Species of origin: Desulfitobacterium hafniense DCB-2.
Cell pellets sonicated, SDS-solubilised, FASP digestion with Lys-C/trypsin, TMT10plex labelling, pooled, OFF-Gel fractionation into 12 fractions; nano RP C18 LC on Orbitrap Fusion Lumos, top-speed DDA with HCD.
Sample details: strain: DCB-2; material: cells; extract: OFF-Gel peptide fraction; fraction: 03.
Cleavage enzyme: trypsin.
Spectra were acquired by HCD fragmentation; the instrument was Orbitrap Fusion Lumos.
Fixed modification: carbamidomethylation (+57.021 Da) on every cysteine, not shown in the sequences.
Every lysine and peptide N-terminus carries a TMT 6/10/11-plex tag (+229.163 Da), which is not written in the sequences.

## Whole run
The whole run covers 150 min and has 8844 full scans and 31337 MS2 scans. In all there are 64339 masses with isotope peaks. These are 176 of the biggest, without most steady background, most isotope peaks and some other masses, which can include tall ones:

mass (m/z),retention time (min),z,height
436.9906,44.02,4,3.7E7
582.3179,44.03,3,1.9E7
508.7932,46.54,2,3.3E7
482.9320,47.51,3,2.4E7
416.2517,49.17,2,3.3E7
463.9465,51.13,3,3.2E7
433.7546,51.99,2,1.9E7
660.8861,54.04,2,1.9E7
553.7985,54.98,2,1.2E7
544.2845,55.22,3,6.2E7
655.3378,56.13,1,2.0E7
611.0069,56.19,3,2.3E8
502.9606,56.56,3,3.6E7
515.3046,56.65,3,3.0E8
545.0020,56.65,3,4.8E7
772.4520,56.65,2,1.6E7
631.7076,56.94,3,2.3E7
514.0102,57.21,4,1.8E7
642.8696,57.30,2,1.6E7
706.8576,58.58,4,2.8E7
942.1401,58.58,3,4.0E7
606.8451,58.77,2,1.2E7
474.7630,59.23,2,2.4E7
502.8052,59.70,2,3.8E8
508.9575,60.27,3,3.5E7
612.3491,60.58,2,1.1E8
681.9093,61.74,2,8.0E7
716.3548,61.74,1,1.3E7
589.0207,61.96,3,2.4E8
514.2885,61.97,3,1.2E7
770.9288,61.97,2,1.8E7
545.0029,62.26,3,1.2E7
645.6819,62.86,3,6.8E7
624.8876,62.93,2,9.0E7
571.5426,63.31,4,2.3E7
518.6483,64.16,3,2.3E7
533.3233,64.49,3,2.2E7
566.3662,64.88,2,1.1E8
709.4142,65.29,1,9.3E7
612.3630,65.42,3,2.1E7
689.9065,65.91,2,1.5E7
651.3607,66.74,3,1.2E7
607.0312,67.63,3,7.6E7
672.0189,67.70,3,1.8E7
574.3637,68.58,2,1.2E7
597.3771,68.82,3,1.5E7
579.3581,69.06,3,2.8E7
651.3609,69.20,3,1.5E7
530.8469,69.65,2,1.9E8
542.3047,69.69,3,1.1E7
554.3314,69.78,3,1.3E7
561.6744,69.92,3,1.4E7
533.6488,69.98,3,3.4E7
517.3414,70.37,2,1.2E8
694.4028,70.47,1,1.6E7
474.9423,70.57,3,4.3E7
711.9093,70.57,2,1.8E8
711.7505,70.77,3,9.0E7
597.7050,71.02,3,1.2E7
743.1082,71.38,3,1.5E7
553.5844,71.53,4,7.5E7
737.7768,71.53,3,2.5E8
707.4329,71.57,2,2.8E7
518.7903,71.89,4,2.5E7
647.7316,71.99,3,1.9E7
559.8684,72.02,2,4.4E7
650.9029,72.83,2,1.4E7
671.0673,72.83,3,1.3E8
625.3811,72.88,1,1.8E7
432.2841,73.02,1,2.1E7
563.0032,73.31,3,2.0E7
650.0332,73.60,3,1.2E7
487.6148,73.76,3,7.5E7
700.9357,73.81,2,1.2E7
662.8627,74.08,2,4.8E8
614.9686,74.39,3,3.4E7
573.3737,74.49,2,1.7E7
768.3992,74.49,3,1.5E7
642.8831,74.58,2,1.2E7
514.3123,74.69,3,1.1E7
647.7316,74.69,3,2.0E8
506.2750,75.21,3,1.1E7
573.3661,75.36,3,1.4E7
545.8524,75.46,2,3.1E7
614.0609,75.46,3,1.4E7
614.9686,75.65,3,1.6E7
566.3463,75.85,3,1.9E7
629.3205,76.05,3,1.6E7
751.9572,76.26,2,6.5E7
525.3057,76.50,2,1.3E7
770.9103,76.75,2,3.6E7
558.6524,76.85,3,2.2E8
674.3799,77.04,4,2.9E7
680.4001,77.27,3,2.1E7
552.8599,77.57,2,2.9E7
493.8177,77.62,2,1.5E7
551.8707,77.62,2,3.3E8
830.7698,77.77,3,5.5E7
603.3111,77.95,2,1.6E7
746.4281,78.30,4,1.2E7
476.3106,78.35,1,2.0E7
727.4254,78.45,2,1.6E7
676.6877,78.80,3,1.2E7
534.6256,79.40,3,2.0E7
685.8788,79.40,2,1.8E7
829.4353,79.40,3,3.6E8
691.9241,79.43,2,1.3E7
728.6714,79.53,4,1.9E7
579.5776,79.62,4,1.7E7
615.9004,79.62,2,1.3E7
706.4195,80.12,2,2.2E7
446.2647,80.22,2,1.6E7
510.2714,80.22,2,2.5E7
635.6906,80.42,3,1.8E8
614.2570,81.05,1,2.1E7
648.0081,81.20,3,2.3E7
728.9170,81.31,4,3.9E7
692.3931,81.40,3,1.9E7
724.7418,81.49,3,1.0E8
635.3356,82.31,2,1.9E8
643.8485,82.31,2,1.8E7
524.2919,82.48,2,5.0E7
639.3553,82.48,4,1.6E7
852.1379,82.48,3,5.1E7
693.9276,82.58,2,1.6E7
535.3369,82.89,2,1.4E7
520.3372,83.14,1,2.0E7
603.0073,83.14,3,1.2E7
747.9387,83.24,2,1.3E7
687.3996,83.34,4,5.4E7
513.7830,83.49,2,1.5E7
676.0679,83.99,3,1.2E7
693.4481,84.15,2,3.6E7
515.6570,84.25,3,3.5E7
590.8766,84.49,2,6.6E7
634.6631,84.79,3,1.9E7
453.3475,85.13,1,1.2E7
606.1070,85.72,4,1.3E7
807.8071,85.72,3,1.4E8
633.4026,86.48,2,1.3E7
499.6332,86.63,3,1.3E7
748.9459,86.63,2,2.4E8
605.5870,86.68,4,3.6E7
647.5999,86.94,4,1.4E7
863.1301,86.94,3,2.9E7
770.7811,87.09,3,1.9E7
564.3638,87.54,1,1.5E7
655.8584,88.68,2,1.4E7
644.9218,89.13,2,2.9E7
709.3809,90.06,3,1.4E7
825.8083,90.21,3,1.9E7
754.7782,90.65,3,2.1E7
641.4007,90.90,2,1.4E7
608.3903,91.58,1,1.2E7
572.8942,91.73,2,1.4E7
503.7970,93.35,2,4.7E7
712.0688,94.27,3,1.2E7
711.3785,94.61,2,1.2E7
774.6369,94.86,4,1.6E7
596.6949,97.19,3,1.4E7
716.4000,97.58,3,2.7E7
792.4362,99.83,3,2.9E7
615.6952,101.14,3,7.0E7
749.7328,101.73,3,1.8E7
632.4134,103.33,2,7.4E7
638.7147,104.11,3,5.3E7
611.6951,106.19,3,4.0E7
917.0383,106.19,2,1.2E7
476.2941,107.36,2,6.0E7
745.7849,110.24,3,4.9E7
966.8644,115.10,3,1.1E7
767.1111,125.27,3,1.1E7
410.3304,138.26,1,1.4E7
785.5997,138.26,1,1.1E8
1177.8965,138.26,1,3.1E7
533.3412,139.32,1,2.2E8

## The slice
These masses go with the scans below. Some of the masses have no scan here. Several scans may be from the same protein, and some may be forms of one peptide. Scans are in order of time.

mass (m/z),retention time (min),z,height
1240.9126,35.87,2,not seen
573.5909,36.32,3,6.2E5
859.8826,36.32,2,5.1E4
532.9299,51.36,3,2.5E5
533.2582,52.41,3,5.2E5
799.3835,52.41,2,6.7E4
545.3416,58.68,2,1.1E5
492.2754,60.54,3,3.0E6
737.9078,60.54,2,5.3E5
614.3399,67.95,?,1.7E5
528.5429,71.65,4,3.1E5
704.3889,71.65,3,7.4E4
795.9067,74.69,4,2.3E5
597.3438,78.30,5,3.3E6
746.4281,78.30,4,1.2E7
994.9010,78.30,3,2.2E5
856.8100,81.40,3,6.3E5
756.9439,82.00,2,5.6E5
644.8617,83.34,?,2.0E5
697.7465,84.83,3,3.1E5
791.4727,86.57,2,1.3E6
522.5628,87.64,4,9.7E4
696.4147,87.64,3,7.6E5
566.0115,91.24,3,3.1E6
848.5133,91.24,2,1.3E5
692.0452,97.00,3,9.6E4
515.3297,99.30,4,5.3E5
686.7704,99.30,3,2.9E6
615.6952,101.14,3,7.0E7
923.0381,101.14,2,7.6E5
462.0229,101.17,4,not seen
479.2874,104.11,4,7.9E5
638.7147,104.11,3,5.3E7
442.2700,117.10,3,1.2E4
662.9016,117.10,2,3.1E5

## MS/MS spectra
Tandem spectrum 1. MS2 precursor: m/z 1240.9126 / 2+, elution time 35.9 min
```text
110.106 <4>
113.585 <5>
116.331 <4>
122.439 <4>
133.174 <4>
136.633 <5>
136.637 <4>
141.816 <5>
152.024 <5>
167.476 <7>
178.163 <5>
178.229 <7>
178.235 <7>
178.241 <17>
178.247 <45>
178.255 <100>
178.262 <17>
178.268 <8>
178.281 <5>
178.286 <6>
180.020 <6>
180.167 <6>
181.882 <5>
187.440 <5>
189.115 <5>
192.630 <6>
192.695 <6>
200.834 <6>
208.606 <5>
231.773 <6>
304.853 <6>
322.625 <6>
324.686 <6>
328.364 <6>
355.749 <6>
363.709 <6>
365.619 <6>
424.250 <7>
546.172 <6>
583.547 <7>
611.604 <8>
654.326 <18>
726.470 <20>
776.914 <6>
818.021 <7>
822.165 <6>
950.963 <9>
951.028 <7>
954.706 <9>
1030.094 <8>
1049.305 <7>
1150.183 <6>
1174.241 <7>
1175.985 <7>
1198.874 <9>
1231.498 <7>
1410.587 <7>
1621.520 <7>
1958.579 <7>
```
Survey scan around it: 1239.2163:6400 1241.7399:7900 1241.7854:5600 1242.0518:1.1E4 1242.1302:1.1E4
Explained peaks: none
Ranked matches: no confident match

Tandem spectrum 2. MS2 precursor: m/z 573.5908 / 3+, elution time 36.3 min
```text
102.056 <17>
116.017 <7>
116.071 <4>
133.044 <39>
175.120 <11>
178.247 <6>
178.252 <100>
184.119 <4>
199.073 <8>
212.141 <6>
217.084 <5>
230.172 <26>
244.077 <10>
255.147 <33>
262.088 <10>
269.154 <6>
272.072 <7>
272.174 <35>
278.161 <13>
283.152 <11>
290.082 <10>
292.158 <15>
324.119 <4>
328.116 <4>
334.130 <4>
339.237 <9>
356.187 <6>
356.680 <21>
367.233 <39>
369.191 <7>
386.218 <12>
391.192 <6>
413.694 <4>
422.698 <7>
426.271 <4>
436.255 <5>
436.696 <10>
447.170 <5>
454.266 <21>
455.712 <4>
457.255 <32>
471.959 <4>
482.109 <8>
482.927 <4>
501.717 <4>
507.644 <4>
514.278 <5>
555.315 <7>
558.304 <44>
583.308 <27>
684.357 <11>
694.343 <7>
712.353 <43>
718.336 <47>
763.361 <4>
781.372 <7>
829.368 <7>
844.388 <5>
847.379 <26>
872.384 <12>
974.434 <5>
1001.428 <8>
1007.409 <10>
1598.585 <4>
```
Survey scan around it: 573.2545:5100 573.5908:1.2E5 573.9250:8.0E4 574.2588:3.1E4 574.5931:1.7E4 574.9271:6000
Explained peaks: 175.120 -> y1 +R, 272.174 -> y2 +P, 386.218 -> y3 +N, 457.255 -> y4 +A, 558.304 -> y5 +T, 718.336 -> y6 +C, 847.379 -> y7 +E, 1007.409 -> y8 +C, 367.233 -> b1 +H, 184.119 -> b1^2, 454.266 -> b2 +S, 583.308 -> b3 +E, 292.158 -> b3^2, 712.353 -> b4 +E, 356.680 -> b4^2, 872.384 -> b5 +C, 436.696 -> b5^2, 1001.428 -> b6 +E, 255.147 -> y2-NH3, 369.191 -> y3-NH3, 829.368 -> y7-H2O, 436.255 -> b2-H2O, 283.152 -> b3-H2O^2, 694.343 -> b4-H2O, 339.237 -> a1, 426.271 -> a2, 555.315 -> a3, 684.357 -> a4, 844.388 -> a5, 199.073 -> internal SE-H2O, 217.084 -> internal SE, 244.077 -> internal CT-H2O, 262.088 -> internal CT, 272.072 -> internal EC-H2O, 290.082 -> internal EC, 447.170 -> internal CTAN, 102.056 -> imm. E, 133.044 -> imm. C(cam), 230.172 -> cleaved tag
Ranked matches:
1. HSEECECTANPR	firm
Protein: siroheme decarboxylase (Dhaf_3349, B8G2L7)

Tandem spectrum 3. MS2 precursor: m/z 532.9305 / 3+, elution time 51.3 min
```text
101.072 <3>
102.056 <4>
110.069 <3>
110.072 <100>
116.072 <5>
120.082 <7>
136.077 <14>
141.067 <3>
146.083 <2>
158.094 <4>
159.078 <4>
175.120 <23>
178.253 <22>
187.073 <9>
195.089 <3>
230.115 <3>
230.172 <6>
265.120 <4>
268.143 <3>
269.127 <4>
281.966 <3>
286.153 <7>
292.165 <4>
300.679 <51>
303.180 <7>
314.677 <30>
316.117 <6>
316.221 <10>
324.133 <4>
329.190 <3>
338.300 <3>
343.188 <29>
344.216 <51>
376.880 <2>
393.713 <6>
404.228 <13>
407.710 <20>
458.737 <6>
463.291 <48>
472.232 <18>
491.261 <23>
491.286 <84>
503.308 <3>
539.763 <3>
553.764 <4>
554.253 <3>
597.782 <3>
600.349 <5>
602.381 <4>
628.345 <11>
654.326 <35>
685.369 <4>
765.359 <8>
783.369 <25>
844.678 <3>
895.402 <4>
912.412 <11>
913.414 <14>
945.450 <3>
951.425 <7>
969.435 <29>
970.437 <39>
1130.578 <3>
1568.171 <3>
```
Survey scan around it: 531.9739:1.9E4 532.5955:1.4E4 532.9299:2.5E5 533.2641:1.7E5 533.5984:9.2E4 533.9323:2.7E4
Explained peaks: 175.120 -> y1 +R, 303.180 -> y2 +Q, 404.228 -> y3 +T, 491.261 -> y4 +S, 654.326 -> y5 +Y, 783.369 -> y6 +E, 912.412 -> y7 +E, 969.435 -> y8 +G, 344.216 -> b1 +N, 491.286 -> b2 +F, 628.345 -> b3 +H, 314.677 -> b3^2, 685.369 -> b4 +G, 343.188 -> b4^2, 407.710 -> b5^2 +E, 472.232 -> b6^2 +E, 553.764 -> b7^2 +Y, 158.094 -> y1-NH3, 286.153 -> y2-NH3, 765.359 -> y6-H2O, 951.425 -> y8-H2O, 316.221 -> a1, 463.291 -> a2, 600.349 -> a3, 159.078 -> internal GE-CO, 187.073 -> internal GE, 195.089 -> internal HG, 230.115 -> internal TQ, 316.117 -> internal GEE, 324.133 -> internal HGE, 101.072 -> imm. Q, 102.056 -> imm. E, 110.072 -> imm. H, 120.082 -> imm. F, 136.077 -> imm. Y, 230.172 -> cleaved tag
Ranked matches:
1. NFHGEEYSTQR	firm
Protein: Beta-lactamase domain protein (Dhaf_1187, B8G130)

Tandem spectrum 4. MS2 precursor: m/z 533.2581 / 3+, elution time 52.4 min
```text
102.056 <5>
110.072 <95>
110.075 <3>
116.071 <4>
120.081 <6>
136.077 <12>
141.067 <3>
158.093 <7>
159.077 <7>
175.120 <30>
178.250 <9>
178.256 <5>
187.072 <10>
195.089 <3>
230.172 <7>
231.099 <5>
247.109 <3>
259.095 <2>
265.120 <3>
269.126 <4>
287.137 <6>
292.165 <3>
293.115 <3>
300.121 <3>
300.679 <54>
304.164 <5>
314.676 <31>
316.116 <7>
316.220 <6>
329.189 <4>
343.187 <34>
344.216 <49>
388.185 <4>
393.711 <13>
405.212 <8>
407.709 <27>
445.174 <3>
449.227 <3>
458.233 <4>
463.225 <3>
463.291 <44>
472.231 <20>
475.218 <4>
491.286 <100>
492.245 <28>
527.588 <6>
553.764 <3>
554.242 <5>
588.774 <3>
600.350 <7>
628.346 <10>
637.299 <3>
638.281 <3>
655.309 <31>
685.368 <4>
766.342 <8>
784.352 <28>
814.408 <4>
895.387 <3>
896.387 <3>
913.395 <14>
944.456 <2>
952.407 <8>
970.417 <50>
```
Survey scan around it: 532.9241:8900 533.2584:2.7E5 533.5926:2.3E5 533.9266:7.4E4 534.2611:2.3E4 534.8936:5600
Compared with scan 3, this peptide measures about 0.98 Da heavier. Recurring here: that scan's b3, b3^2, b4, b4^2, b5^2, b6^2, b7^2 and y1. Shifted by that mass: scan 3's y2 to 304.164, y3 to 405.212, y4 to 492.245, y5 to 655.309, y6 to 784.352.
Explained peaks: 175.120 -> y1 +R, 304.164 -> y2 +Q[Deamidated], 405.212 -> y3 +T, 492.245 -> y4 +S, 655.309 -> y5 +Y, 784.352 -> y6 +E, 913.395 -> y7 +E, 970.417 -> y8 +G, 554.242 -> y9^2 +H, 344.216 -> b1 +N, 491.286 -> b2 +F, 628.346 -> b3 +H, 314.676 -> b3^2, 685.368 -> b4 +G, 343.187 -> b4^2, 814.408 -> b5 +E, 407.709 -> b5^2, 472.231 -> b6^2 +E, 553.764 -> b7^2 +Y, 158.093 -> y1-NH3, 287.137 -> y2-NH3, 388.185 -> y3-NH3, 475.218 -> y4-NH3, 637.299 -> y5-H2O, 638.281 -> y5-NH3, 766.342 -> y6-H2O, 895.387 -> y7-H2O, 952.407 -> y8-H2O, 463.225 -> b6-H2O^2, 316.220 -> a1, 463.291 -> a2, 600.350 -> a3, 159.077 -> internal GE-CO, 187.072 -> internal GE, 195.089 -> internal HG, 231.099 -> internal TQ[Deamidated], 259.095 -> internal EE, 265.120 -> internal EY-CO, 293.115 -> internal EY, 316.116 -> internal GEE, 102.056 -> imm. E, 110.072 -> imm. H, 120.081 -> imm. F, 136.077 -> imm. Y, 230.172 -> cleaved tag, 896.387 -> y7-H2O iso1
Ranked matches:
1. NFHGEEYSTQ[Deamidated]R	firm
Protein: Beta-lactamase domain protein (Dhaf_1187, B8G130)

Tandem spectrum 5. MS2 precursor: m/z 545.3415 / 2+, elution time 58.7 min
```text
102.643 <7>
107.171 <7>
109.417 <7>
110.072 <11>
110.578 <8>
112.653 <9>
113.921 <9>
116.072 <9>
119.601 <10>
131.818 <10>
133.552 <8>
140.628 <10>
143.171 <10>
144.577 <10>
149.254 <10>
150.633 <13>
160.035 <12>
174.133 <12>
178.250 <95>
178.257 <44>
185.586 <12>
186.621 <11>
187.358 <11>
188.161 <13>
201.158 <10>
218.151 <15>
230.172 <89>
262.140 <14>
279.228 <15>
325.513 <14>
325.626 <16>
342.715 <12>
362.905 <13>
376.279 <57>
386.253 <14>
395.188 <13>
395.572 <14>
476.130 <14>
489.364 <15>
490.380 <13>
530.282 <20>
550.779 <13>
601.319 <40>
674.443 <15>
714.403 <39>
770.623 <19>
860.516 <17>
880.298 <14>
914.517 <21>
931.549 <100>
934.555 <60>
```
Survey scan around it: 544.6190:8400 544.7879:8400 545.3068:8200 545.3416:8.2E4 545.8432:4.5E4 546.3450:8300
Explained peaks: none
Ranked matches: no peptide assigned

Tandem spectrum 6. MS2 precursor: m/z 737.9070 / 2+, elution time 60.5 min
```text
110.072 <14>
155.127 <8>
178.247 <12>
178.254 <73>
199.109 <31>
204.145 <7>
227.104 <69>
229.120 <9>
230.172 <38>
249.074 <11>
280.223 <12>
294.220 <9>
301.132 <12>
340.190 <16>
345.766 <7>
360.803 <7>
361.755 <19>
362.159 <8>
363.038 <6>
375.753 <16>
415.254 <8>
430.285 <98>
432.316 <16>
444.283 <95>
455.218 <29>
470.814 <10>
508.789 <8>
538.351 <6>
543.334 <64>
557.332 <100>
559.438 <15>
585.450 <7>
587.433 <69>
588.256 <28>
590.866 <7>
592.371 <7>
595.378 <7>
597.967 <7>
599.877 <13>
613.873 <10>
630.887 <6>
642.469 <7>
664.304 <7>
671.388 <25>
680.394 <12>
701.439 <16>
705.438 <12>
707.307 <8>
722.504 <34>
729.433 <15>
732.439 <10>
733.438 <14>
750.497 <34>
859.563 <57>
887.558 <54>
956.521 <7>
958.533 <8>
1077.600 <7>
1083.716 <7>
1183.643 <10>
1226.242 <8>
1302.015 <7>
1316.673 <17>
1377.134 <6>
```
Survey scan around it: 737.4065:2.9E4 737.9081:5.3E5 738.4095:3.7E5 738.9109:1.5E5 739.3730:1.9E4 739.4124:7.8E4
Explained peaks: 249.074 -> y2 +DD, 362.159 -> y3 +I, 588.256 -> y5 +PE, 587.433 -> b1 +K, 750.497 -> b2 +Y, 887.558 -> b3 +H, 557.332 -> b5^2 +PE, 613.873 -> b6^2 +I, 671.388 -> b7^2 +D, 707.307 -> y6-H2O, 559.438 -> a1, 722.504 -> a2, 859.563 -> a3, 340.190 -> internal PEI, 455.218 -> internal PEID, 110.072 -> imm. H, 230.172 -> cleaved tag
Ranked matches:
1. KYHPEIDD	firm
Protein: Phosphopantetheine adenylyltransferase (coaD, B8FTK5)

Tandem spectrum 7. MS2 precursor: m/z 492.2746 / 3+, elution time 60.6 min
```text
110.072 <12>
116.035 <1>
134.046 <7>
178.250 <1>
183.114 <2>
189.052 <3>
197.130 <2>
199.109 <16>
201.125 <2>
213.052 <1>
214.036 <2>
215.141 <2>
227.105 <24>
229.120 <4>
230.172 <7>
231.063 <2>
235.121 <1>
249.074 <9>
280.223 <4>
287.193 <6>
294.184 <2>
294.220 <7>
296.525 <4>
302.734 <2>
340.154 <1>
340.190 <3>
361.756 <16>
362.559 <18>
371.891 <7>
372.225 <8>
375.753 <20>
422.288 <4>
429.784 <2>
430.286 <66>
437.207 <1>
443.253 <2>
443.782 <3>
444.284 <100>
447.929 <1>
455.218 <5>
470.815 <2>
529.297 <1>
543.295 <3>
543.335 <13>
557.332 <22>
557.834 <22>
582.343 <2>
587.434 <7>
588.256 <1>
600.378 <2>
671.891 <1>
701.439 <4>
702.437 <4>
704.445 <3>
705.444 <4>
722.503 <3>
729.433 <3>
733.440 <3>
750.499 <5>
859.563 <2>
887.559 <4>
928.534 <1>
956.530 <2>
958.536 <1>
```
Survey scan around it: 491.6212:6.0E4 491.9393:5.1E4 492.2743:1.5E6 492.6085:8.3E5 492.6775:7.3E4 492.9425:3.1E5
The same neutral mass as scan 6, at another charge and at about the same time. The peaks in common include that scan's b1, b2, b3, b5^2, y2 and y5.
Explained peaks: 134.046 -> y1 +D, 249.074 -> y2 +D, 588.256 -> y5 +PEI, 587.434 -> b1 +K, 294.220 -> b1^2, 750.499 -> b2 +Y, 375.753 -> b2^2, 887.559 -> b3 +H, 444.284 -> b3^2, 557.332 -> b5^2 +PE, 116.035 -> y1-H2O, 231.063 -> y2-H2O, 722.503 -> a2, 859.563 -> a3, 199.109 -> internal PE-CO, 201.125 -> internal ID-CO, 227.105 -> internal PE, 229.120 -> internal ID, 235.121 -> internal HP, 340.190 -> internal PEI, 455.218 -> internal PEID, 110.072 -> imm. H, 230.172 -> cleaved tag, 557.834 -> b5^2 iso1
Ranked matches:
1. KYHPEIDD	firm
Protein: Phosphopantetheine adenylyltransferase (coaD, B8FTK5)

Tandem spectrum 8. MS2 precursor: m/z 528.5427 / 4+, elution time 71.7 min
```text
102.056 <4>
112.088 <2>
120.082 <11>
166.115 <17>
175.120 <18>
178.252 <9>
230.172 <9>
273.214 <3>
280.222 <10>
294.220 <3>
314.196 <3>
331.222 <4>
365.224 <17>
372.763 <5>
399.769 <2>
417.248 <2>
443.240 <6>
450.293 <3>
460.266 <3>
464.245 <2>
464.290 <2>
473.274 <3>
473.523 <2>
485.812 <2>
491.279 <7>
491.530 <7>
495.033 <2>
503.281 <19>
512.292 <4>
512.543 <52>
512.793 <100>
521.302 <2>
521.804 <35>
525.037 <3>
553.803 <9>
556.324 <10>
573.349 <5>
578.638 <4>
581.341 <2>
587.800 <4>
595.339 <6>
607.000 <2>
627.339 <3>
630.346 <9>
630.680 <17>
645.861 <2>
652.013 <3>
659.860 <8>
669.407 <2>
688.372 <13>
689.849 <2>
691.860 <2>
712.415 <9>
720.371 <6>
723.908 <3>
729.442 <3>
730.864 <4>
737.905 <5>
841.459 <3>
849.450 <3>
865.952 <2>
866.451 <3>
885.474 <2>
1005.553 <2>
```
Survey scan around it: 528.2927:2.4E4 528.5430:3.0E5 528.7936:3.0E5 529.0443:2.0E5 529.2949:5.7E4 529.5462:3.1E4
Explained peaks: 175.120 -> y1 +R, 331.222 -> y2 +R, 166.115 -> y2^2, 460.266 -> y3 +E, 573.349 -> y4 +L, 729.442 -> y6 +GV, 365.224 -> y6^2, 1005.553 -> y8 +FE, 503.281 -> y8^2, 294.220 -> b1^2 +K, 553.803 -> b5^2, 627.339 -> b6^2 +F, 691.860 -> b7^2 +E, 720.371 -> b8^2 +G, 314.196 -> y2-NH3, 443.240 -> y3-NH3, 556.324 -> y4-NH3, 712.415 -> y6-NH3, 841.459 -> y7-NH3, 512.543 -> prec-CH4SO^4, 102.056 -> imm. E, 112.088 -> imm. R-NH3, 120.082 -> imm. F, 230.172 -> cleaved tag, 512.793 -> prec-CH4SO^4 iso1
Ranked matches:
1. KM[Oxidation]QEDFEGVLERR	firm
Protein: CO-methylating acetyl-CoA synthase (Dhaf_2797, B8FXA2)

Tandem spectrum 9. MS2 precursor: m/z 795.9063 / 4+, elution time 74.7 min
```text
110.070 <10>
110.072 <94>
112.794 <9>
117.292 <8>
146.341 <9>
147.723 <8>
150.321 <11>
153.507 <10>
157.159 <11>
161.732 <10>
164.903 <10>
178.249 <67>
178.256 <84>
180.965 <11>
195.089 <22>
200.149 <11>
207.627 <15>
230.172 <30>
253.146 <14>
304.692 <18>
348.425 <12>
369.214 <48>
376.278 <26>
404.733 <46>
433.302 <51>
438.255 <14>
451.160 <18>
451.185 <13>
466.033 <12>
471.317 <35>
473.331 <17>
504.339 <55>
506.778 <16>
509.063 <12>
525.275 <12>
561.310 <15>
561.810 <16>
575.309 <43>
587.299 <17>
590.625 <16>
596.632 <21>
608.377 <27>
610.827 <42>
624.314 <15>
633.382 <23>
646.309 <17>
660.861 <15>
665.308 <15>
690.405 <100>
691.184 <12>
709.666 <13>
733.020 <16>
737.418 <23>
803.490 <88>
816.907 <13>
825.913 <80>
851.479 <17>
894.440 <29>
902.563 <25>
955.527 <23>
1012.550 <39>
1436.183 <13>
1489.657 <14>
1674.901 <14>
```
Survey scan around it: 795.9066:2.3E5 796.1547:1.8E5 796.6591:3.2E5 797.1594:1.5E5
Explained peaks: 376.278 -> y1 +K, 433.302 -> y2 +G, 504.339 -> y3 +A, 633.382 -> y4 +E, 690.405 -> y5 +G, 803.490 -> y6 +L, 902.563 -> y7 +V, 471.317 -> b3 +GLA, 608.377 -> b4 +H, 304.692 -> b4^2, 737.418 -> b5 +E, 369.214 -> b5^2, 404.733 -> b6^2 +A, 955.527 -> b7 +F, 1012.550 -> b8 +G, 506.778 -> b8^2, 575.309 -> b9^2 +H, 610.827 -> b10^2 +A, 825.913 -> b14^2, 894.440 -> b15^2 +H, 596.632 -> b15^3, 816.907 -> b14-H2O^2, 195.089 -> internal GH, 110.072 -> imm. H, 230.172 -> cleaved tag
Ranked matches:
1. GLAHEAFGHAVESDHM[Oxidation]QESVLGEAGK	firm
Protein: Peptidase U62 modulator of DNA gyrase (Dhaf_4088, B8FT81)

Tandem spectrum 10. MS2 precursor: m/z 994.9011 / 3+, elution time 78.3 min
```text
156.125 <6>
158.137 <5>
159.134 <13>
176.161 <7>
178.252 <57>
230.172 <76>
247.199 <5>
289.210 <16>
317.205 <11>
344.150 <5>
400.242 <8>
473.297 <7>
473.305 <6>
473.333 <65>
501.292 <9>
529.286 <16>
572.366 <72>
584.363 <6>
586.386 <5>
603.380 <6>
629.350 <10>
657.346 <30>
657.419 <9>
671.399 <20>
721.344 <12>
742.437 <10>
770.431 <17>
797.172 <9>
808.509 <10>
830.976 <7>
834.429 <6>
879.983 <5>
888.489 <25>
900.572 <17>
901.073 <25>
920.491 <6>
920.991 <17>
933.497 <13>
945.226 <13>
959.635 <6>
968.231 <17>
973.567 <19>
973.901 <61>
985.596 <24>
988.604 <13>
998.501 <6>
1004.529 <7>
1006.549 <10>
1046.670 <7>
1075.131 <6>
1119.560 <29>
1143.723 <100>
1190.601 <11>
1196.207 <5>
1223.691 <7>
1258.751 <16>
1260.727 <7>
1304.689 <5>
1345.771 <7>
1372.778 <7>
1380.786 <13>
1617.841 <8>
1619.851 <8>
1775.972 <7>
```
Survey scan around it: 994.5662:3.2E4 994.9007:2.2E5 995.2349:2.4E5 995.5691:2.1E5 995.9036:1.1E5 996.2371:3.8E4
Explained peaks: 473.333 -> y2 +PK, 959.635 -> y4 +KE, 1046.670 -> y5 +S, 1143.723 -> y6 +P, 572.366 -> y6^2, 1258.751 -> y7 +D, 808.509 -> y8^2 +K, 900.572 -> y10^2 +AI, 1075.131 -> y13^2 +YAD, 317.205 -> b1 +S, 721.344 -> b4 +M[Oxidation]EQ, 834.429 -> b5 +I, 920.491 -> b12^2, 584.363 -> y3-H2O, 400.242 -> b2-CH4SO, 529.286 -> b3-CH4SO, 657.346 -> b4-CH4SO, 770.431 -> b5-CH4SO, 933.497 -> b6-CH4SO, 1004.529 -> b7-CH4SO, 1119.560 -> b8-CH4SO, 1190.601 -> b9-CH4SO, 1775.972 -> b12-CH4SO, 289.210 -> a1, 973.567 -> prec-CH4SO^3, 657.419 -> internal DAIK, 671.399 -> internal PSKE, 230.172 -> cleaved tag, 901.073 -> y10^2 iso1, 973.901 -> prec-CH4SO^3 iso1
Ranked matches:
1. SM[Oxidation]EQIYADAIKDPSKEPK	firm
Protein: CO-methylating acetyl-CoA synthase (Dhaf_2797, B8FXA2)

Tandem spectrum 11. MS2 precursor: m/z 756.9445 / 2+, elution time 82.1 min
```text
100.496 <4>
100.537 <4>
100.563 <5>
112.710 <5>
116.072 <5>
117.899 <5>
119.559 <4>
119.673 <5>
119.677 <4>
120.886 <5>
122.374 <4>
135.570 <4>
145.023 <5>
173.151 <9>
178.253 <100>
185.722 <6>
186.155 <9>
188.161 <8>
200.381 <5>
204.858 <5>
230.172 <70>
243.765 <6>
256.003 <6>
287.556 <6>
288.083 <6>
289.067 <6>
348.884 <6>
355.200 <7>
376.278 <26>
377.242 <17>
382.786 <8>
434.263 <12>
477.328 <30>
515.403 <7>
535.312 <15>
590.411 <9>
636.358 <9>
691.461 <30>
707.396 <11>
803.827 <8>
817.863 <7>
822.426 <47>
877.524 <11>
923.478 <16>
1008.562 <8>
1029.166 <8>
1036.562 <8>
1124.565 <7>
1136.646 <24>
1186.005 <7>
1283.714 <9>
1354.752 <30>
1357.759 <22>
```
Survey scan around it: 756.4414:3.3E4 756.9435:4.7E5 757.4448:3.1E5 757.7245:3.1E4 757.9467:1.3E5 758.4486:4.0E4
Explained peaks: 376.278 -> y1 +K, 477.328 -> y2 +T, 590.411 -> y3 +L, 691.461 -> y4 +T, 877.524 -> y6 +AD, 1136.646 -> y9 +GTT, 377.242 -> b1 +F, 434.263 -> b2 +G, 535.312 -> b3 +T, 636.358 -> b4 +T, 707.396 -> b5 +A, 822.426 -> b6 +D, 923.478 -> b7 +T, 1036.562 -> b8 +L, 1008.562 -> a8, 230.172 -> cleaved tag
Ranked matches:
1. FGTTADTLTK	firm
Protein: Acetyl-CoA acetyltransferase (Dhaf_2857, B8FXG1)

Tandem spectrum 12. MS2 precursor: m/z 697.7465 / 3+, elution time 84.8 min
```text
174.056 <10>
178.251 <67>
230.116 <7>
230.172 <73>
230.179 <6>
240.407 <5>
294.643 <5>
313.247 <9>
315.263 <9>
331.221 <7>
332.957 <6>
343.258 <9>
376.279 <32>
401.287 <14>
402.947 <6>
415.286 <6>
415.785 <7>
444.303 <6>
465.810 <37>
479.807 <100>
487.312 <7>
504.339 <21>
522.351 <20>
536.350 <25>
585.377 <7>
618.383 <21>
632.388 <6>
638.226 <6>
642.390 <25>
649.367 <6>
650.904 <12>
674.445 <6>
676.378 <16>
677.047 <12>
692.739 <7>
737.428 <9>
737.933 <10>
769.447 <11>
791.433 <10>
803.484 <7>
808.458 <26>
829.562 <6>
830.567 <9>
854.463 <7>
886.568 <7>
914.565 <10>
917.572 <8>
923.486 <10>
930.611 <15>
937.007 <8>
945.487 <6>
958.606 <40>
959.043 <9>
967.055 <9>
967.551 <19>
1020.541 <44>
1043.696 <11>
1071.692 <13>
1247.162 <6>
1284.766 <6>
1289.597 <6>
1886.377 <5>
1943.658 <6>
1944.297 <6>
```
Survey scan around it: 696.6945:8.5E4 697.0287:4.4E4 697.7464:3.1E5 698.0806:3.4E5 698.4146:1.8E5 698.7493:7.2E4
Explained peaks: 376.279 -> y1 +K, 504.339 -> y2 +Q, 618.383 -> y3 +N, 808.458 -> y4 +W[Trp->Kynurenin], 923.486 -> y5 +D, 1020.541 -> y6 +P, 343.258 -> b1 +L, 829.562 -> b3 +KE, 415.286 -> b3^2, 958.606 -> b4 +E, 479.807 -> b4^2, 1071.692 -> b5 +I, 536.350 -> b5^2, 642.390 -> b7^2 +PD, 737.428 -> b8^2 +W[Trp->Kynurenin], 487.312 -> y2-NH3, 791.433 -> y4-NH3, 315.263 -> a1, 930.611 -> a4, 1043.696 -> a5, 230.172 -> cleaved tag, 737.933 -> b8^2 iso1
Ranked matches:
1. LKEEIPDW[Trp->Kynurenin]NQK	good
Protein: Metal-dependent carboxypeptidase (Dhaf_2889, B8FXJ3)

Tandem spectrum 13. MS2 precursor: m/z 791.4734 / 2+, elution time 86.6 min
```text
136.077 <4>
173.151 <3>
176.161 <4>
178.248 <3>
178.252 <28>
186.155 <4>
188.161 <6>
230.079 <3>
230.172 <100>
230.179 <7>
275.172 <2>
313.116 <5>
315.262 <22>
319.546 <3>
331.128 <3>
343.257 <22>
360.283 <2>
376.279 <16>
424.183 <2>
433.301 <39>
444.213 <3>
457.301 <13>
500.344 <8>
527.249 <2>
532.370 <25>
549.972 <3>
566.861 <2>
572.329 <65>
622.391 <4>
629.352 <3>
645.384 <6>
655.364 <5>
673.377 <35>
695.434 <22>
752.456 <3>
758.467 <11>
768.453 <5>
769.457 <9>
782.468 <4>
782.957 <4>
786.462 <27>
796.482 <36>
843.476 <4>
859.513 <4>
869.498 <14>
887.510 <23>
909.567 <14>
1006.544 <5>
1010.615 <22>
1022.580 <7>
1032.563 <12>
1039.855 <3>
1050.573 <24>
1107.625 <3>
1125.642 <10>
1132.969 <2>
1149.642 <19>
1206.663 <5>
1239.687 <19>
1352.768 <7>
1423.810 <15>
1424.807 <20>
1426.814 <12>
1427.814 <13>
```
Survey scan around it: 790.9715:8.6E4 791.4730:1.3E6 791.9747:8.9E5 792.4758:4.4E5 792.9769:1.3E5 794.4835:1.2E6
Explained peaks: 376.279 -> y1 +K, 433.301 -> y2 +G, 532.370 -> y3 +V, 695.434 -> y4 +Y, 796.482 -> y5 +T, 909.567 -> y6 +I, 1010.615 -> y7 +T, 1125.642 -> y8 +D, 1239.687 -> y9 +N, 343.257 -> b1 +I, 457.301 -> b2 +N, 572.329 -> b3 +D, 673.377 -> b4 +T, 786.462 -> b5 +I, 887.510 -> b6 +T, 1050.573 -> b7 +Y, 1149.642 -> b8 +V, 1206.663 -> b9 +G, 1107.625 -> y8-H2O, 655.364 -> b4-H2O, 768.453 -> b5-H2O, 869.498 -> b6-H2O, 1032.563 -> b7-H2O, 315.262 -> a1, 645.384 -> a4, 758.467 -> a5, 859.513 -> a6, 1022.580 -> a7, 782.468 -> prec-H2O^2, 782.957 -> prec-NH3^2, 230.079 -> internal ND, 313.116 -> internal NDT-H2O, 331.128 -> internal NDT, 444.213 -> internal NDTI, 136.077 -> imm. Y, 230.172 -> cleaved tag
Ranked matches:
1. INDTITYVGK	firm
Protein: Beta-lactamase domain protein (Dhaf_1187, B8G130)

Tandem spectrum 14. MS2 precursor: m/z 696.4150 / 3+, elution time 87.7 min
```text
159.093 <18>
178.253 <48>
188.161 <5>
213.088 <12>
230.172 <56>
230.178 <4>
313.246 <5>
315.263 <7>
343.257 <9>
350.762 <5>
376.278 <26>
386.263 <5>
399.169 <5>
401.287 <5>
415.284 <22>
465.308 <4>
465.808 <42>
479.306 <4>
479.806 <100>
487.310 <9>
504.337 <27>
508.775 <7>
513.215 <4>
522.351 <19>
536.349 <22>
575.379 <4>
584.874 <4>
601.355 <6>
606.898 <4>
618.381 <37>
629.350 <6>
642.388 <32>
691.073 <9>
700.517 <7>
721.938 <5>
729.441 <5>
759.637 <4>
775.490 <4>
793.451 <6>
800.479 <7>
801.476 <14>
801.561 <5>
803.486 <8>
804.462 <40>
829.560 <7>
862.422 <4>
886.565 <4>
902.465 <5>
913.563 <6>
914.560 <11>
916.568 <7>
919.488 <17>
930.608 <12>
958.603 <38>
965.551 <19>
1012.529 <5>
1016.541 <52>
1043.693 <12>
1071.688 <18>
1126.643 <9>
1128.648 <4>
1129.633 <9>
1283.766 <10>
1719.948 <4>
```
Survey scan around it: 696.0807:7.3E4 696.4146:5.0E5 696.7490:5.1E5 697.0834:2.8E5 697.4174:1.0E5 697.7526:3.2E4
Against scan 12, this peptide measures about 3.99 Da lighter. Recurring here: that scan's b4, b4^2, b5, b5^2, b7^2, y1, y2 and y3. Moved by the same mass: scan 12's y4 to 804.462, y5 to 919.488, y6 to 1016.541.
Explained peaks: 376.278 -> y1 +K, 504.337 -> y2 +Q, 618.381 -> y3 +N, 804.462 -> y4 +W, 919.488 -> y5 +D, 1016.541 -> y6 +P, 508.775 -> y6^2, 1129.633 -> y7 +I, 343.257 -> b1 +L, 700.517 -> b2 +K, 350.762 -> b2^2, 829.560 -> b3 +E, 415.284 -> b3^2, 958.603 -> b4 +E, 479.806 -> b4^2, 1071.688 -> b5 +I, 536.349 -> b5^2, 584.874 -> b6^2 +P, 1283.766 -> b7 +D, 642.388 -> b7^2, 487.310 -> y2-NH3, 601.355 -> y3-NH3, 902.465 -> y5-NH3, 315.263 -> a1, 801.561 -> a3, 930.608 -> a4, 1043.693 -> a5, 213.088 -> internal PD, 399.169 -> internal PDW, 513.215 -> internal PDWN, 729.441 -> internal KEEI, 159.093 -> imm. W, 230.172 -> cleaved tag
Ranked matches:
1. LKEEIPDWNQK	firm
Protein: Metal-dependent carboxypeptidase (Dhaf_2889, B8FXJ3)

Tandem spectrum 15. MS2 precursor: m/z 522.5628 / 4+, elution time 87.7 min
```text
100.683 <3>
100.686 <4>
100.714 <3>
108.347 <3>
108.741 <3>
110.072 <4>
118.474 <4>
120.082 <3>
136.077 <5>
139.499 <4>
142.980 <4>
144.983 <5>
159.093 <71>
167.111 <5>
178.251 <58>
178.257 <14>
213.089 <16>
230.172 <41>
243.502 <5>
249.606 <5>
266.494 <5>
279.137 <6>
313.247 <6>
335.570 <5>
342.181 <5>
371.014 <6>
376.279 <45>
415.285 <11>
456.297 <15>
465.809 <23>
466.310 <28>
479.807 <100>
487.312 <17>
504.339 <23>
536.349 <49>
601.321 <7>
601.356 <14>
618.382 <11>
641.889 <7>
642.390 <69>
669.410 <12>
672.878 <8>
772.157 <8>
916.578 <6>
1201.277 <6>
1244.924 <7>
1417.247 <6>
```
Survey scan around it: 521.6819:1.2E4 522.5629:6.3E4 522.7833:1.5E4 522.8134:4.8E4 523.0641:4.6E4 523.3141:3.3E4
Same neutral mass as scan 14, at another charge and at about the same time. Recurring here: scan 14's b3^2, b4^2, b5^2, b7^2, y1, y2 and y3.
Explained peaks: 376.279 -> y1 +K, 504.339 -> y2 +Q, 618.382 -> y3 +N, 415.285 -> b3^2 +LKE, 479.807 -> b4^2 +E, 536.349 -> b5^2 +I, 642.390 -> b7^2 +PD, 487.312 -> y2-NH3, 601.356 -> y3-NH3, 213.089 -> internal PD, 159.093 -> imm. W, 230.172 -> cleaved tag
Ranked matches:
1. LKEEIPDWNQK	firm
Protein: Metal-dependent carboxypeptidase (Dhaf_2889, B8FXJ3)

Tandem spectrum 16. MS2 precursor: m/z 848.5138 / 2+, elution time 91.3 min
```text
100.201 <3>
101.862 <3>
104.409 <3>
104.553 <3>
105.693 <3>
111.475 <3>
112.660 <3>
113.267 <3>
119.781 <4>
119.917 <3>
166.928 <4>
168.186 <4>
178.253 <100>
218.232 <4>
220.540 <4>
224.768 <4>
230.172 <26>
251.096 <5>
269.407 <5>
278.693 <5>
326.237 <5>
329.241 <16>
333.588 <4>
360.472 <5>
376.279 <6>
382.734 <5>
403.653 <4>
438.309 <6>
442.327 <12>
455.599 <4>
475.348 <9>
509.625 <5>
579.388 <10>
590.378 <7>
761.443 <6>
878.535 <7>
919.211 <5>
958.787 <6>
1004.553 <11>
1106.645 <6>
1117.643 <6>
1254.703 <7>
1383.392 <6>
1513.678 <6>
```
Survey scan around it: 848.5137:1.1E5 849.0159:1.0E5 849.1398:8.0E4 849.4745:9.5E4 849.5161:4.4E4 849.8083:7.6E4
Explained peaks: 376.279 -> y1 +K, 475.348 -> y2 +V, 590.378 -> y3 +D, 1004.553 -> y7, 1117.643 -> y8 +L, 1254.703 -> y9 +H, 329.241 -> b1 +V, 442.327 -> b2 +L, 579.388 -> b3 +H, 878.535 -> b6 +LGE, 1106.645 -> b8 +LD, 230.172 -> cleaved tag
Ranked matches:
1. VLHLGELDDVK	firm
Protein: CO-methylating acetyl-CoA synthase (Dhaf_2797, B8FXA2)

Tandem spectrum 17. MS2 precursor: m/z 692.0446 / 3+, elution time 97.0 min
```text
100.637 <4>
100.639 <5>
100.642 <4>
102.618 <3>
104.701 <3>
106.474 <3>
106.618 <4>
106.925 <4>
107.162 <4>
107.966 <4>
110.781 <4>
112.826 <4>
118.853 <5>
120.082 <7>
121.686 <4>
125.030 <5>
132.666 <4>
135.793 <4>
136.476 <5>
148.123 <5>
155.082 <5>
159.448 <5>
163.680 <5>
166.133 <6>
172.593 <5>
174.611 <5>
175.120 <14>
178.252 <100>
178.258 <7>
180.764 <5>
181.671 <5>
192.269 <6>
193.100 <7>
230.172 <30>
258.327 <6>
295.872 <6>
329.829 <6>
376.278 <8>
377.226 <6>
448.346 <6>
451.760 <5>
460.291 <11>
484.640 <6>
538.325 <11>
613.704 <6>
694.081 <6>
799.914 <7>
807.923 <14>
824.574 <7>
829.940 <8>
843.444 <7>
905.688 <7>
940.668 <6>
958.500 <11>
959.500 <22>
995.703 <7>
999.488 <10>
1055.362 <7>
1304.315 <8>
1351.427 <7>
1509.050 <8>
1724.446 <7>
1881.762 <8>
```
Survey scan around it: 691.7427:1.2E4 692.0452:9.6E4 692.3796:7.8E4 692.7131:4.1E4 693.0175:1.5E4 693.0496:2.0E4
Explained peaks: 175.120 -> y1 +R, 460.291 -> y4 +ALT, 538.325 -> y7^2 +KEE, 829.940 -> y12^2, 999.488 -> b6, 807.923 -> b9^2 +KEE, 843.444 -> b10^2 +A, 120.082 -> imm. F, 230.172 -> cleaved tag
Ranked matches:
1. WFSSFDKEEALTR	good
Protein: Transcriptional regulator, XRE family (Dhaf_0242, B8G0P1)

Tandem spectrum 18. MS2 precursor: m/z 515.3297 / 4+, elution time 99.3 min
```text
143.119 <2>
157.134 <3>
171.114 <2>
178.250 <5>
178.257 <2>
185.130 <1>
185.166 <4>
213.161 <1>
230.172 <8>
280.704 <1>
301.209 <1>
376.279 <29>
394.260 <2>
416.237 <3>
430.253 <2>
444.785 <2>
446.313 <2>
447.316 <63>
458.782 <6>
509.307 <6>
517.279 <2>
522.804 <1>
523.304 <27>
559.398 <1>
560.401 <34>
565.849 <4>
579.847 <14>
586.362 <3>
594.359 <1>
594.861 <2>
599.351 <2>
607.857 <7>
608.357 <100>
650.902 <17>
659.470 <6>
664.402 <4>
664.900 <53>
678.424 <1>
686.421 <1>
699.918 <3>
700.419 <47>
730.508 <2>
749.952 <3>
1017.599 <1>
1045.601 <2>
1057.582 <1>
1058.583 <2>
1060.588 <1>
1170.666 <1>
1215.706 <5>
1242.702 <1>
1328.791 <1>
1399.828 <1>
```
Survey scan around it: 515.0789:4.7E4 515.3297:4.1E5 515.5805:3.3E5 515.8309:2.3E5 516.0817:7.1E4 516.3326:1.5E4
Explained peaks: 376.279 -> y1 +K, 447.316 -> y2 +A, 560.401 -> y3 +L, 280.704 -> y3^2, 659.470 -> y4 +V, 730.508 -> y5 +A, 394.260 -> b3^2 +EKA, 458.782 -> b4^2 +E, 1045.601 -> b5 +E, 523.304 -> b5^2, 579.847 -> b6^2 +L, 1215.706 -> b7 +G, 608.357 -> b7^2, 1328.791 -> b8 +L, 664.900 -> b8^2, 1399.828 -> b9 +A, 700.419 -> b9^2, 749.952 -> b10^2 +V, 599.351 -> b7-H2O^2, 1017.599 -> a5, 143.119 -> internal LG-CO, 157.134 -> internal LA-CO, 171.114 -> internal LG, 185.130 -> internal LA, 185.166 -> internal VL-CO, 213.161 -> internal VL, 230.172 -> cleaved tag
Ranked matches:
1. EKAEELGLAVLAK	firm
Protein: Acetyl-CoA acetyltransferase (Dhaf_2857, B8FXG1)

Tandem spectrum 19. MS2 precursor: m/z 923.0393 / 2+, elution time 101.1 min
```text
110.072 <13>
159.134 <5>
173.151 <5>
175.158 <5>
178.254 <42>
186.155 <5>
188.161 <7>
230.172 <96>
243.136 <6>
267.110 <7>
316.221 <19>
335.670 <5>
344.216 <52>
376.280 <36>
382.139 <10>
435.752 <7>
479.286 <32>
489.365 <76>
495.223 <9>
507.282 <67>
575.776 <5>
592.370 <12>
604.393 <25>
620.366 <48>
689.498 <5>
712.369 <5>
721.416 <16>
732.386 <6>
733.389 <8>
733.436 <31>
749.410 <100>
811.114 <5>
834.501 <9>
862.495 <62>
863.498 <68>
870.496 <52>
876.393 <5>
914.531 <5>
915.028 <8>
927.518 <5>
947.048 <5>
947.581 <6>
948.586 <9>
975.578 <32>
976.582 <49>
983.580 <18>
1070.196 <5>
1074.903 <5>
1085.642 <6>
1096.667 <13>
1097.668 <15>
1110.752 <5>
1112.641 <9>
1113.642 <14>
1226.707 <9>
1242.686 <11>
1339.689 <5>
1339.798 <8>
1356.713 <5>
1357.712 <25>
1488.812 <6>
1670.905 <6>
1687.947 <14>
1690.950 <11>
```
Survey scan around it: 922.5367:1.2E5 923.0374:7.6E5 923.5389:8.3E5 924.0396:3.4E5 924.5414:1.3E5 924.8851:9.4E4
Explained peaks: 376.280 -> y1 +K, 489.365 -> y2 +L, 604.393 -> y3 +D, 733.436 -> y4 +E, 870.496 -> y5 +H, 435.752 -> y5^2, 983.580 -> y6 +L, 1096.667 -> y7 +L, 344.216 -> b1 +N, 507.282 -> b2 +Y, 620.366 -> b3 +L, 749.410 -> b4 +E, 862.495 -> b5 +L, 975.578 -> b6 +L, 1112.641 -> b7 +H, 1356.713 -> b9 +ED, 732.386 -> b4-NH3, 1339.689 -> b9-NH3, 316.221 -> a1, 479.286 -> a2, 592.370 -> a3, 721.416 -> a4, 834.501 -> a5, 947.581 -> a6, 914.531 -> prec-NH3^2, 243.136 -> internal LE, 267.110 -> internal HE, 382.139 -> internal HED, 495.223 -> internal LHED, 110.072 -> imm. H, 230.172 -> cleaved tag, 863.498 -> b5 iso1, 915.028 -> prec-NH3^2 iso1, 1097.668 -> y7 iso1
Ranked matches:
1. NYLELLHEDLK	firm
Protein: Small ribosomal subunit protein uS3 (rpsC, B8G1X2)

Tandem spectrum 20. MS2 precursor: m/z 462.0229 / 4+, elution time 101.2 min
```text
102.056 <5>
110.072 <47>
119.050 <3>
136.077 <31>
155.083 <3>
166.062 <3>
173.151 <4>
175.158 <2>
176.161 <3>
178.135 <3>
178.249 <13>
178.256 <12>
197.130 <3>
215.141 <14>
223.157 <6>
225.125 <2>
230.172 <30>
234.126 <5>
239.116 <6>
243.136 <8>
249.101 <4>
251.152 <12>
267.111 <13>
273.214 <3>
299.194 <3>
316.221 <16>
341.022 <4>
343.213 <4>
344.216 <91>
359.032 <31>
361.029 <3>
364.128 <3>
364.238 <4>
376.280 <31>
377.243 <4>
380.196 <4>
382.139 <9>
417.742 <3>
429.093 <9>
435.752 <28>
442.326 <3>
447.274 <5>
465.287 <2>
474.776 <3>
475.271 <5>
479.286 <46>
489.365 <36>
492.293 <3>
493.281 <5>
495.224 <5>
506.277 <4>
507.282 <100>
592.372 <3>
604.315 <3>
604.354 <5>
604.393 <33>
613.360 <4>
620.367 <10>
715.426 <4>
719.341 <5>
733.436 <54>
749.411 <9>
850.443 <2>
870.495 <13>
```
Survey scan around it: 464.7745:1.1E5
Same neutral mass as scan 19, at another charge and at about the same time. The peaks in common include scan 19's b3, b4, y1, y2, y3, y4, y5 and y5^2.
Explained peaks: 376.280 -> y1 +K, 489.365 -> y2 +L, 604.393 -> y3 +D, 733.436 -> y4 +E, 870.495 -> y5 +H, 435.752 -> y5^2, 492.293 -> y6^2 +L, 613.360 -> y8^2 +EL, 344.216 -> b1 +N, 507.282 -> b2 +Y, 620.367 -> b3 +L, 749.411 -> b4 +E, 715.426 -> y4-H2O, 604.354 -> y8-H2O^2, 316.221 -> a1, 479.286 -> a2, 592.372 -> a3, 215.141 -> internal LE-CO, 223.157 -> internal LH-CO, 225.125 -> internal LE-H2O, 239.116 -> internal HE-CO, 243.136 -> internal LE, 249.101 -> internal HE-H2O, 251.152 -> internal LH, 267.111 -> internal HE, 364.128 -> internal HED-H2O, 364.238 -> internal LLH, 380.196 -> internal LHE, 382.139 -> internal HED, 493.281 -> internal ELLH, 495.224 -> internal LHED, 102.056 -> imm. E, 110.072 -> imm. H, 136.077 -> imm. Y, 230.172 -> cleaved tag
Ranked matches:
1. NYLELLHEDLK	firm
Protein: Small ribosomal subunit protein uS3 (rpsC, B8G1X2)

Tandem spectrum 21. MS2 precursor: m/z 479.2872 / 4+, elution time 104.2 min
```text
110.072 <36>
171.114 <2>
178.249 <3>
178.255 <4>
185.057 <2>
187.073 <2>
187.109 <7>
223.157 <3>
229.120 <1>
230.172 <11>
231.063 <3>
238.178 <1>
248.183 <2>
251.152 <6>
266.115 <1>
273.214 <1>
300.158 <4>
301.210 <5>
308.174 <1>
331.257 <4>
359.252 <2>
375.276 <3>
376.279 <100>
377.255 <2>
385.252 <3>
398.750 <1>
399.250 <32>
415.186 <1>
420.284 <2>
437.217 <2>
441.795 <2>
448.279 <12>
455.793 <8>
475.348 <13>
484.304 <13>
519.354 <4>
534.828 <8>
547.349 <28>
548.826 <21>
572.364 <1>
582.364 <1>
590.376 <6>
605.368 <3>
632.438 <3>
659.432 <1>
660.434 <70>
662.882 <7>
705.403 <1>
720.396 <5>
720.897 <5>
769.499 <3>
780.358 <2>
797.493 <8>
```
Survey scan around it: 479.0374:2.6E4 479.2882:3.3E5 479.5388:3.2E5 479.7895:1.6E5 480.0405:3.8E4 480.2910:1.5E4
Compared with scan 16, this peptide measures about 218.11 Da heavier. The peaks in common include scan 16's y1, y2 and y3. Moved by the same mass: scan 16's b1 to 547.349 (b3 here), b2 to 660.434 (b4 here), b3 to 797.493 (b5 here).
Explained peaks: 376.279 -> y1 +K, 475.348 -> y2 +V, 238.178 -> y2^2, 590.376 -> y3 +D, 705.403 -> y4 +D, 301.210 -> b1 +A, 448.279 -> b2 +F, 547.349 -> b3 +V, 660.434 -> b4 +L, 797.493 -> b5 +H, 399.250 -> b5^2, 455.793 -> b6^2 +L, 484.304 -> b7^2 +G, 548.826 -> b8^2 +E, 605.368 -> b9^2 +L, 662.882 -> b10^2 +D, 720.396 -> b11^2 +D, 359.252 -> y1-NH3, 572.364 -> y3-H2O, 273.214 -> a1, 420.284 -> a2, 519.354 -> a3, 632.438 -> a4, 769.499 -> a5, 171.114 -> internal LG, 187.073 -> internal GE, 223.157 -> internal LH-CO, 229.120 -> internal LD, 231.063 -> internal DD, 251.152 -> internal LH, 300.158 -> internal LGE, 308.174 -> internal HLG, 415.186 -> internal GELD, 437.217 -> internal HLGE, 110.072 -> imm. H, 230.172 -> cleaved tag, 720.897 -> b11^2 iso1
Ranked matches:
1. AFVLHLGELDDVK	firm
Protein: CO-methylating acetyl-CoA synthase (Dhaf_2797, B8FXA2)

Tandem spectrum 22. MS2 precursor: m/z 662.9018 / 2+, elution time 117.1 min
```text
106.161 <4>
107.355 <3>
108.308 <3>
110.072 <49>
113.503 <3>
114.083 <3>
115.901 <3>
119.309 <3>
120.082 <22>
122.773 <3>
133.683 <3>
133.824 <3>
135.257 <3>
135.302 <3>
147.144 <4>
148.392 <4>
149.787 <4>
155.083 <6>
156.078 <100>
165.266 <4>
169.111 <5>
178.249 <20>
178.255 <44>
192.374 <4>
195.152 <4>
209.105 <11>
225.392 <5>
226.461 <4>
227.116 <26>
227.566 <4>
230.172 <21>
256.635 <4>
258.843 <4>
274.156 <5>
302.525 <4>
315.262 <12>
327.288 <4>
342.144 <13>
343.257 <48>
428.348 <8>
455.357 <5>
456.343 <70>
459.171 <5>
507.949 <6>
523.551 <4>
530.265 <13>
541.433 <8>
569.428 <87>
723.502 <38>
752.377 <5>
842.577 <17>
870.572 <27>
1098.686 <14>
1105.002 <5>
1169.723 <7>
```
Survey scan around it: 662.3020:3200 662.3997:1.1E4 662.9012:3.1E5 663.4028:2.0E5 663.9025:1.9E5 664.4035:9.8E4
Explained peaks: 156.078 -> y1 +H, 227.116 -> y2 +A, 342.144 -> y3 +D, 343.257 -> b1 +L, 456.343 -> b2 +I, 569.428 -> b3 +L, 723.502 -> b5 +PG, 870.572 -> b6 +F, 1098.686 -> b8 +ID, 1169.723 -> b9 +A, 209.105 -> y2-H2O, 315.262 -> a1, 428.348 -> a2, 541.433 -> a3, 842.577 -> a6, 155.083 -> internal PG, 530.265 -> internal PGFID, 110.072 -> imm. H, 120.082 -> imm. F, 230.172 -> cleaved tag
Ranked matches:
1. LILPGFIDAH	firm
Protein: Amidohydrolase (Dhaf_1389, B8G2C7)

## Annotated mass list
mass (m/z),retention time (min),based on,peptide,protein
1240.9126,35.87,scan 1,unknown,-
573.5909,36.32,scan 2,HSEECECTANPR,siroheme decarboxylase (B8G2L7)
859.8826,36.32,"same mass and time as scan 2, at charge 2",HSEECECTANPR,siroheme decarboxylase (B8G2L7)
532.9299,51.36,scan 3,NFHGEEYSTQR,Beta-lactamase domain protein (B8G130)
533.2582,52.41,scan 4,NFHGEEYSTQ[Deamidated]R,Beta-lactamase domain protein (B8G130)
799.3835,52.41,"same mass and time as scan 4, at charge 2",NFHGEEYSTQ[Deamidated]R,Beta-lactamase domain protein (B8G130)
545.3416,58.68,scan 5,unknown,-
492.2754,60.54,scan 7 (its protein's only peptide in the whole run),KYHPEIDD,coaD (rests on one peptide)
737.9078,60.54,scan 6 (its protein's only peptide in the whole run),KYHPEIDD,coaD (rests on one peptide)
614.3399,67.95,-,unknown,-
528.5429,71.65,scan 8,KM[Oxidation]QEDFEGVLERR,CO-methylating acetyl-CoA synthase (B8FXA2)
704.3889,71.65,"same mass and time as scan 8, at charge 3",KM[Oxidation]QEDFEGVLERR,CO-methylating acetyl-CoA synthase (B8FXA2)
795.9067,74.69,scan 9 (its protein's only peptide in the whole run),GLAHEAFGHAVESDHM[Oxidation]QESVLGEAGK,Peptidase U62 modulator of DNA gyrase (B8FT81) (rests on one peptide)
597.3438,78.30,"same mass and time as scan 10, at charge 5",SM[Oxidation]EQIYADAIKDPSKEPK,CO-methylating acetyl-CoA synthase (B8FXA2)
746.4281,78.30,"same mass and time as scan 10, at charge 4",SM[Oxidation]EQIYADAIKDPSKEPK,CO-methylating acetyl-CoA synthase (B8FXA2)
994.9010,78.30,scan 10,SM[Oxidation]EQIYADAIKDPSKEPK,CO-methylating acetyl-CoA synthase (B8FXA2)
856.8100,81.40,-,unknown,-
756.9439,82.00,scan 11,FGTTADTLTK,Acetyl-CoA acetyltransferase (B8FXG1)
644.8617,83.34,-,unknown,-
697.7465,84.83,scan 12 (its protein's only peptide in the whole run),LKEEIPDW[Trp->Kynurenin]NQK,Metal-dependent carboxypeptidase (B8FXJ3) (rests on one peptide)
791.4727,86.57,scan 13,INDTITYVGK,Beta-lactamase domain protein (B8G130)
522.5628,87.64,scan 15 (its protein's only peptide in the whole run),LKEEIPDWNQK,Metal-dependent carboxypeptidase (B8FXJ3) (rests on one peptide)
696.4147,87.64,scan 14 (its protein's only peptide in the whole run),LKEEIPDWNQK,Metal-dependent carboxypeptidase (B8FXJ3) (rests on one peptide)
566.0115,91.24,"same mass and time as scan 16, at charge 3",VLHLGELDDVK,CO-methylating acetyl-CoA synthase (B8FXA2)
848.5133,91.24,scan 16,VLHLGELDDVK,CO-methylating acetyl-CoA synthase (B8FXA2)
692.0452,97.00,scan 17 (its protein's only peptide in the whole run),WFSSFDKEEALTR,"Transcriptional regulator, XRE family (B8G0P1) (rests on one peptide)"
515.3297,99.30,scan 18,EKAEELGLAVLAK,Acetyl-CoA acetyltransferase (B8FXG1)
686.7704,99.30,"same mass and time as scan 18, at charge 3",EKAEELGLAVLAK,Acetyl-CoA acetyltransferase (B8FXG1)
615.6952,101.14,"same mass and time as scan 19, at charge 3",NYLELLHEDLK,rpsC
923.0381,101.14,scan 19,NYLELLHEDLK,rpsC
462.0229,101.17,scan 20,NYLELLHEDLK,rpsC
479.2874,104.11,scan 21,AFVLHLGELDDVK,CO-methylating acetyl-CoA synthase (B8FXA2)
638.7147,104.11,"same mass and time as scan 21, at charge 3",AFVLHLGELDDVK,CO-methylating acetyl-CoA synthase (B8FXA2)
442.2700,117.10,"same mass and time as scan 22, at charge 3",LILPGFIDAH,Amidohydrolase (B8G2C7)
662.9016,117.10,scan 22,LILPGFIDAH,Amidohydrolase (B8G2C7)

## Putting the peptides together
- Scans 3, 4 and 13: 2 peptides of Beta-lactamase domain protein (Dhaf_1187, B8G130). These scans cover residues 5-14 and 21-31 of its 396 residues.
- Scans 8, 10, 16 and 21: 4 peptides of CO-methylating acetyl-CoA synthase (Dhaf_2797, B8FXA2). These scans cover residues 2-19, 247-259 and 391-403 of its 726 residues.
- Scans 11 and 18: 2 peptides of Acetyl-CoA acetyltransferase (Dhaf_2857, B8FXG1). These scans cover residues 222-231 and 263-275 of its 392 residues.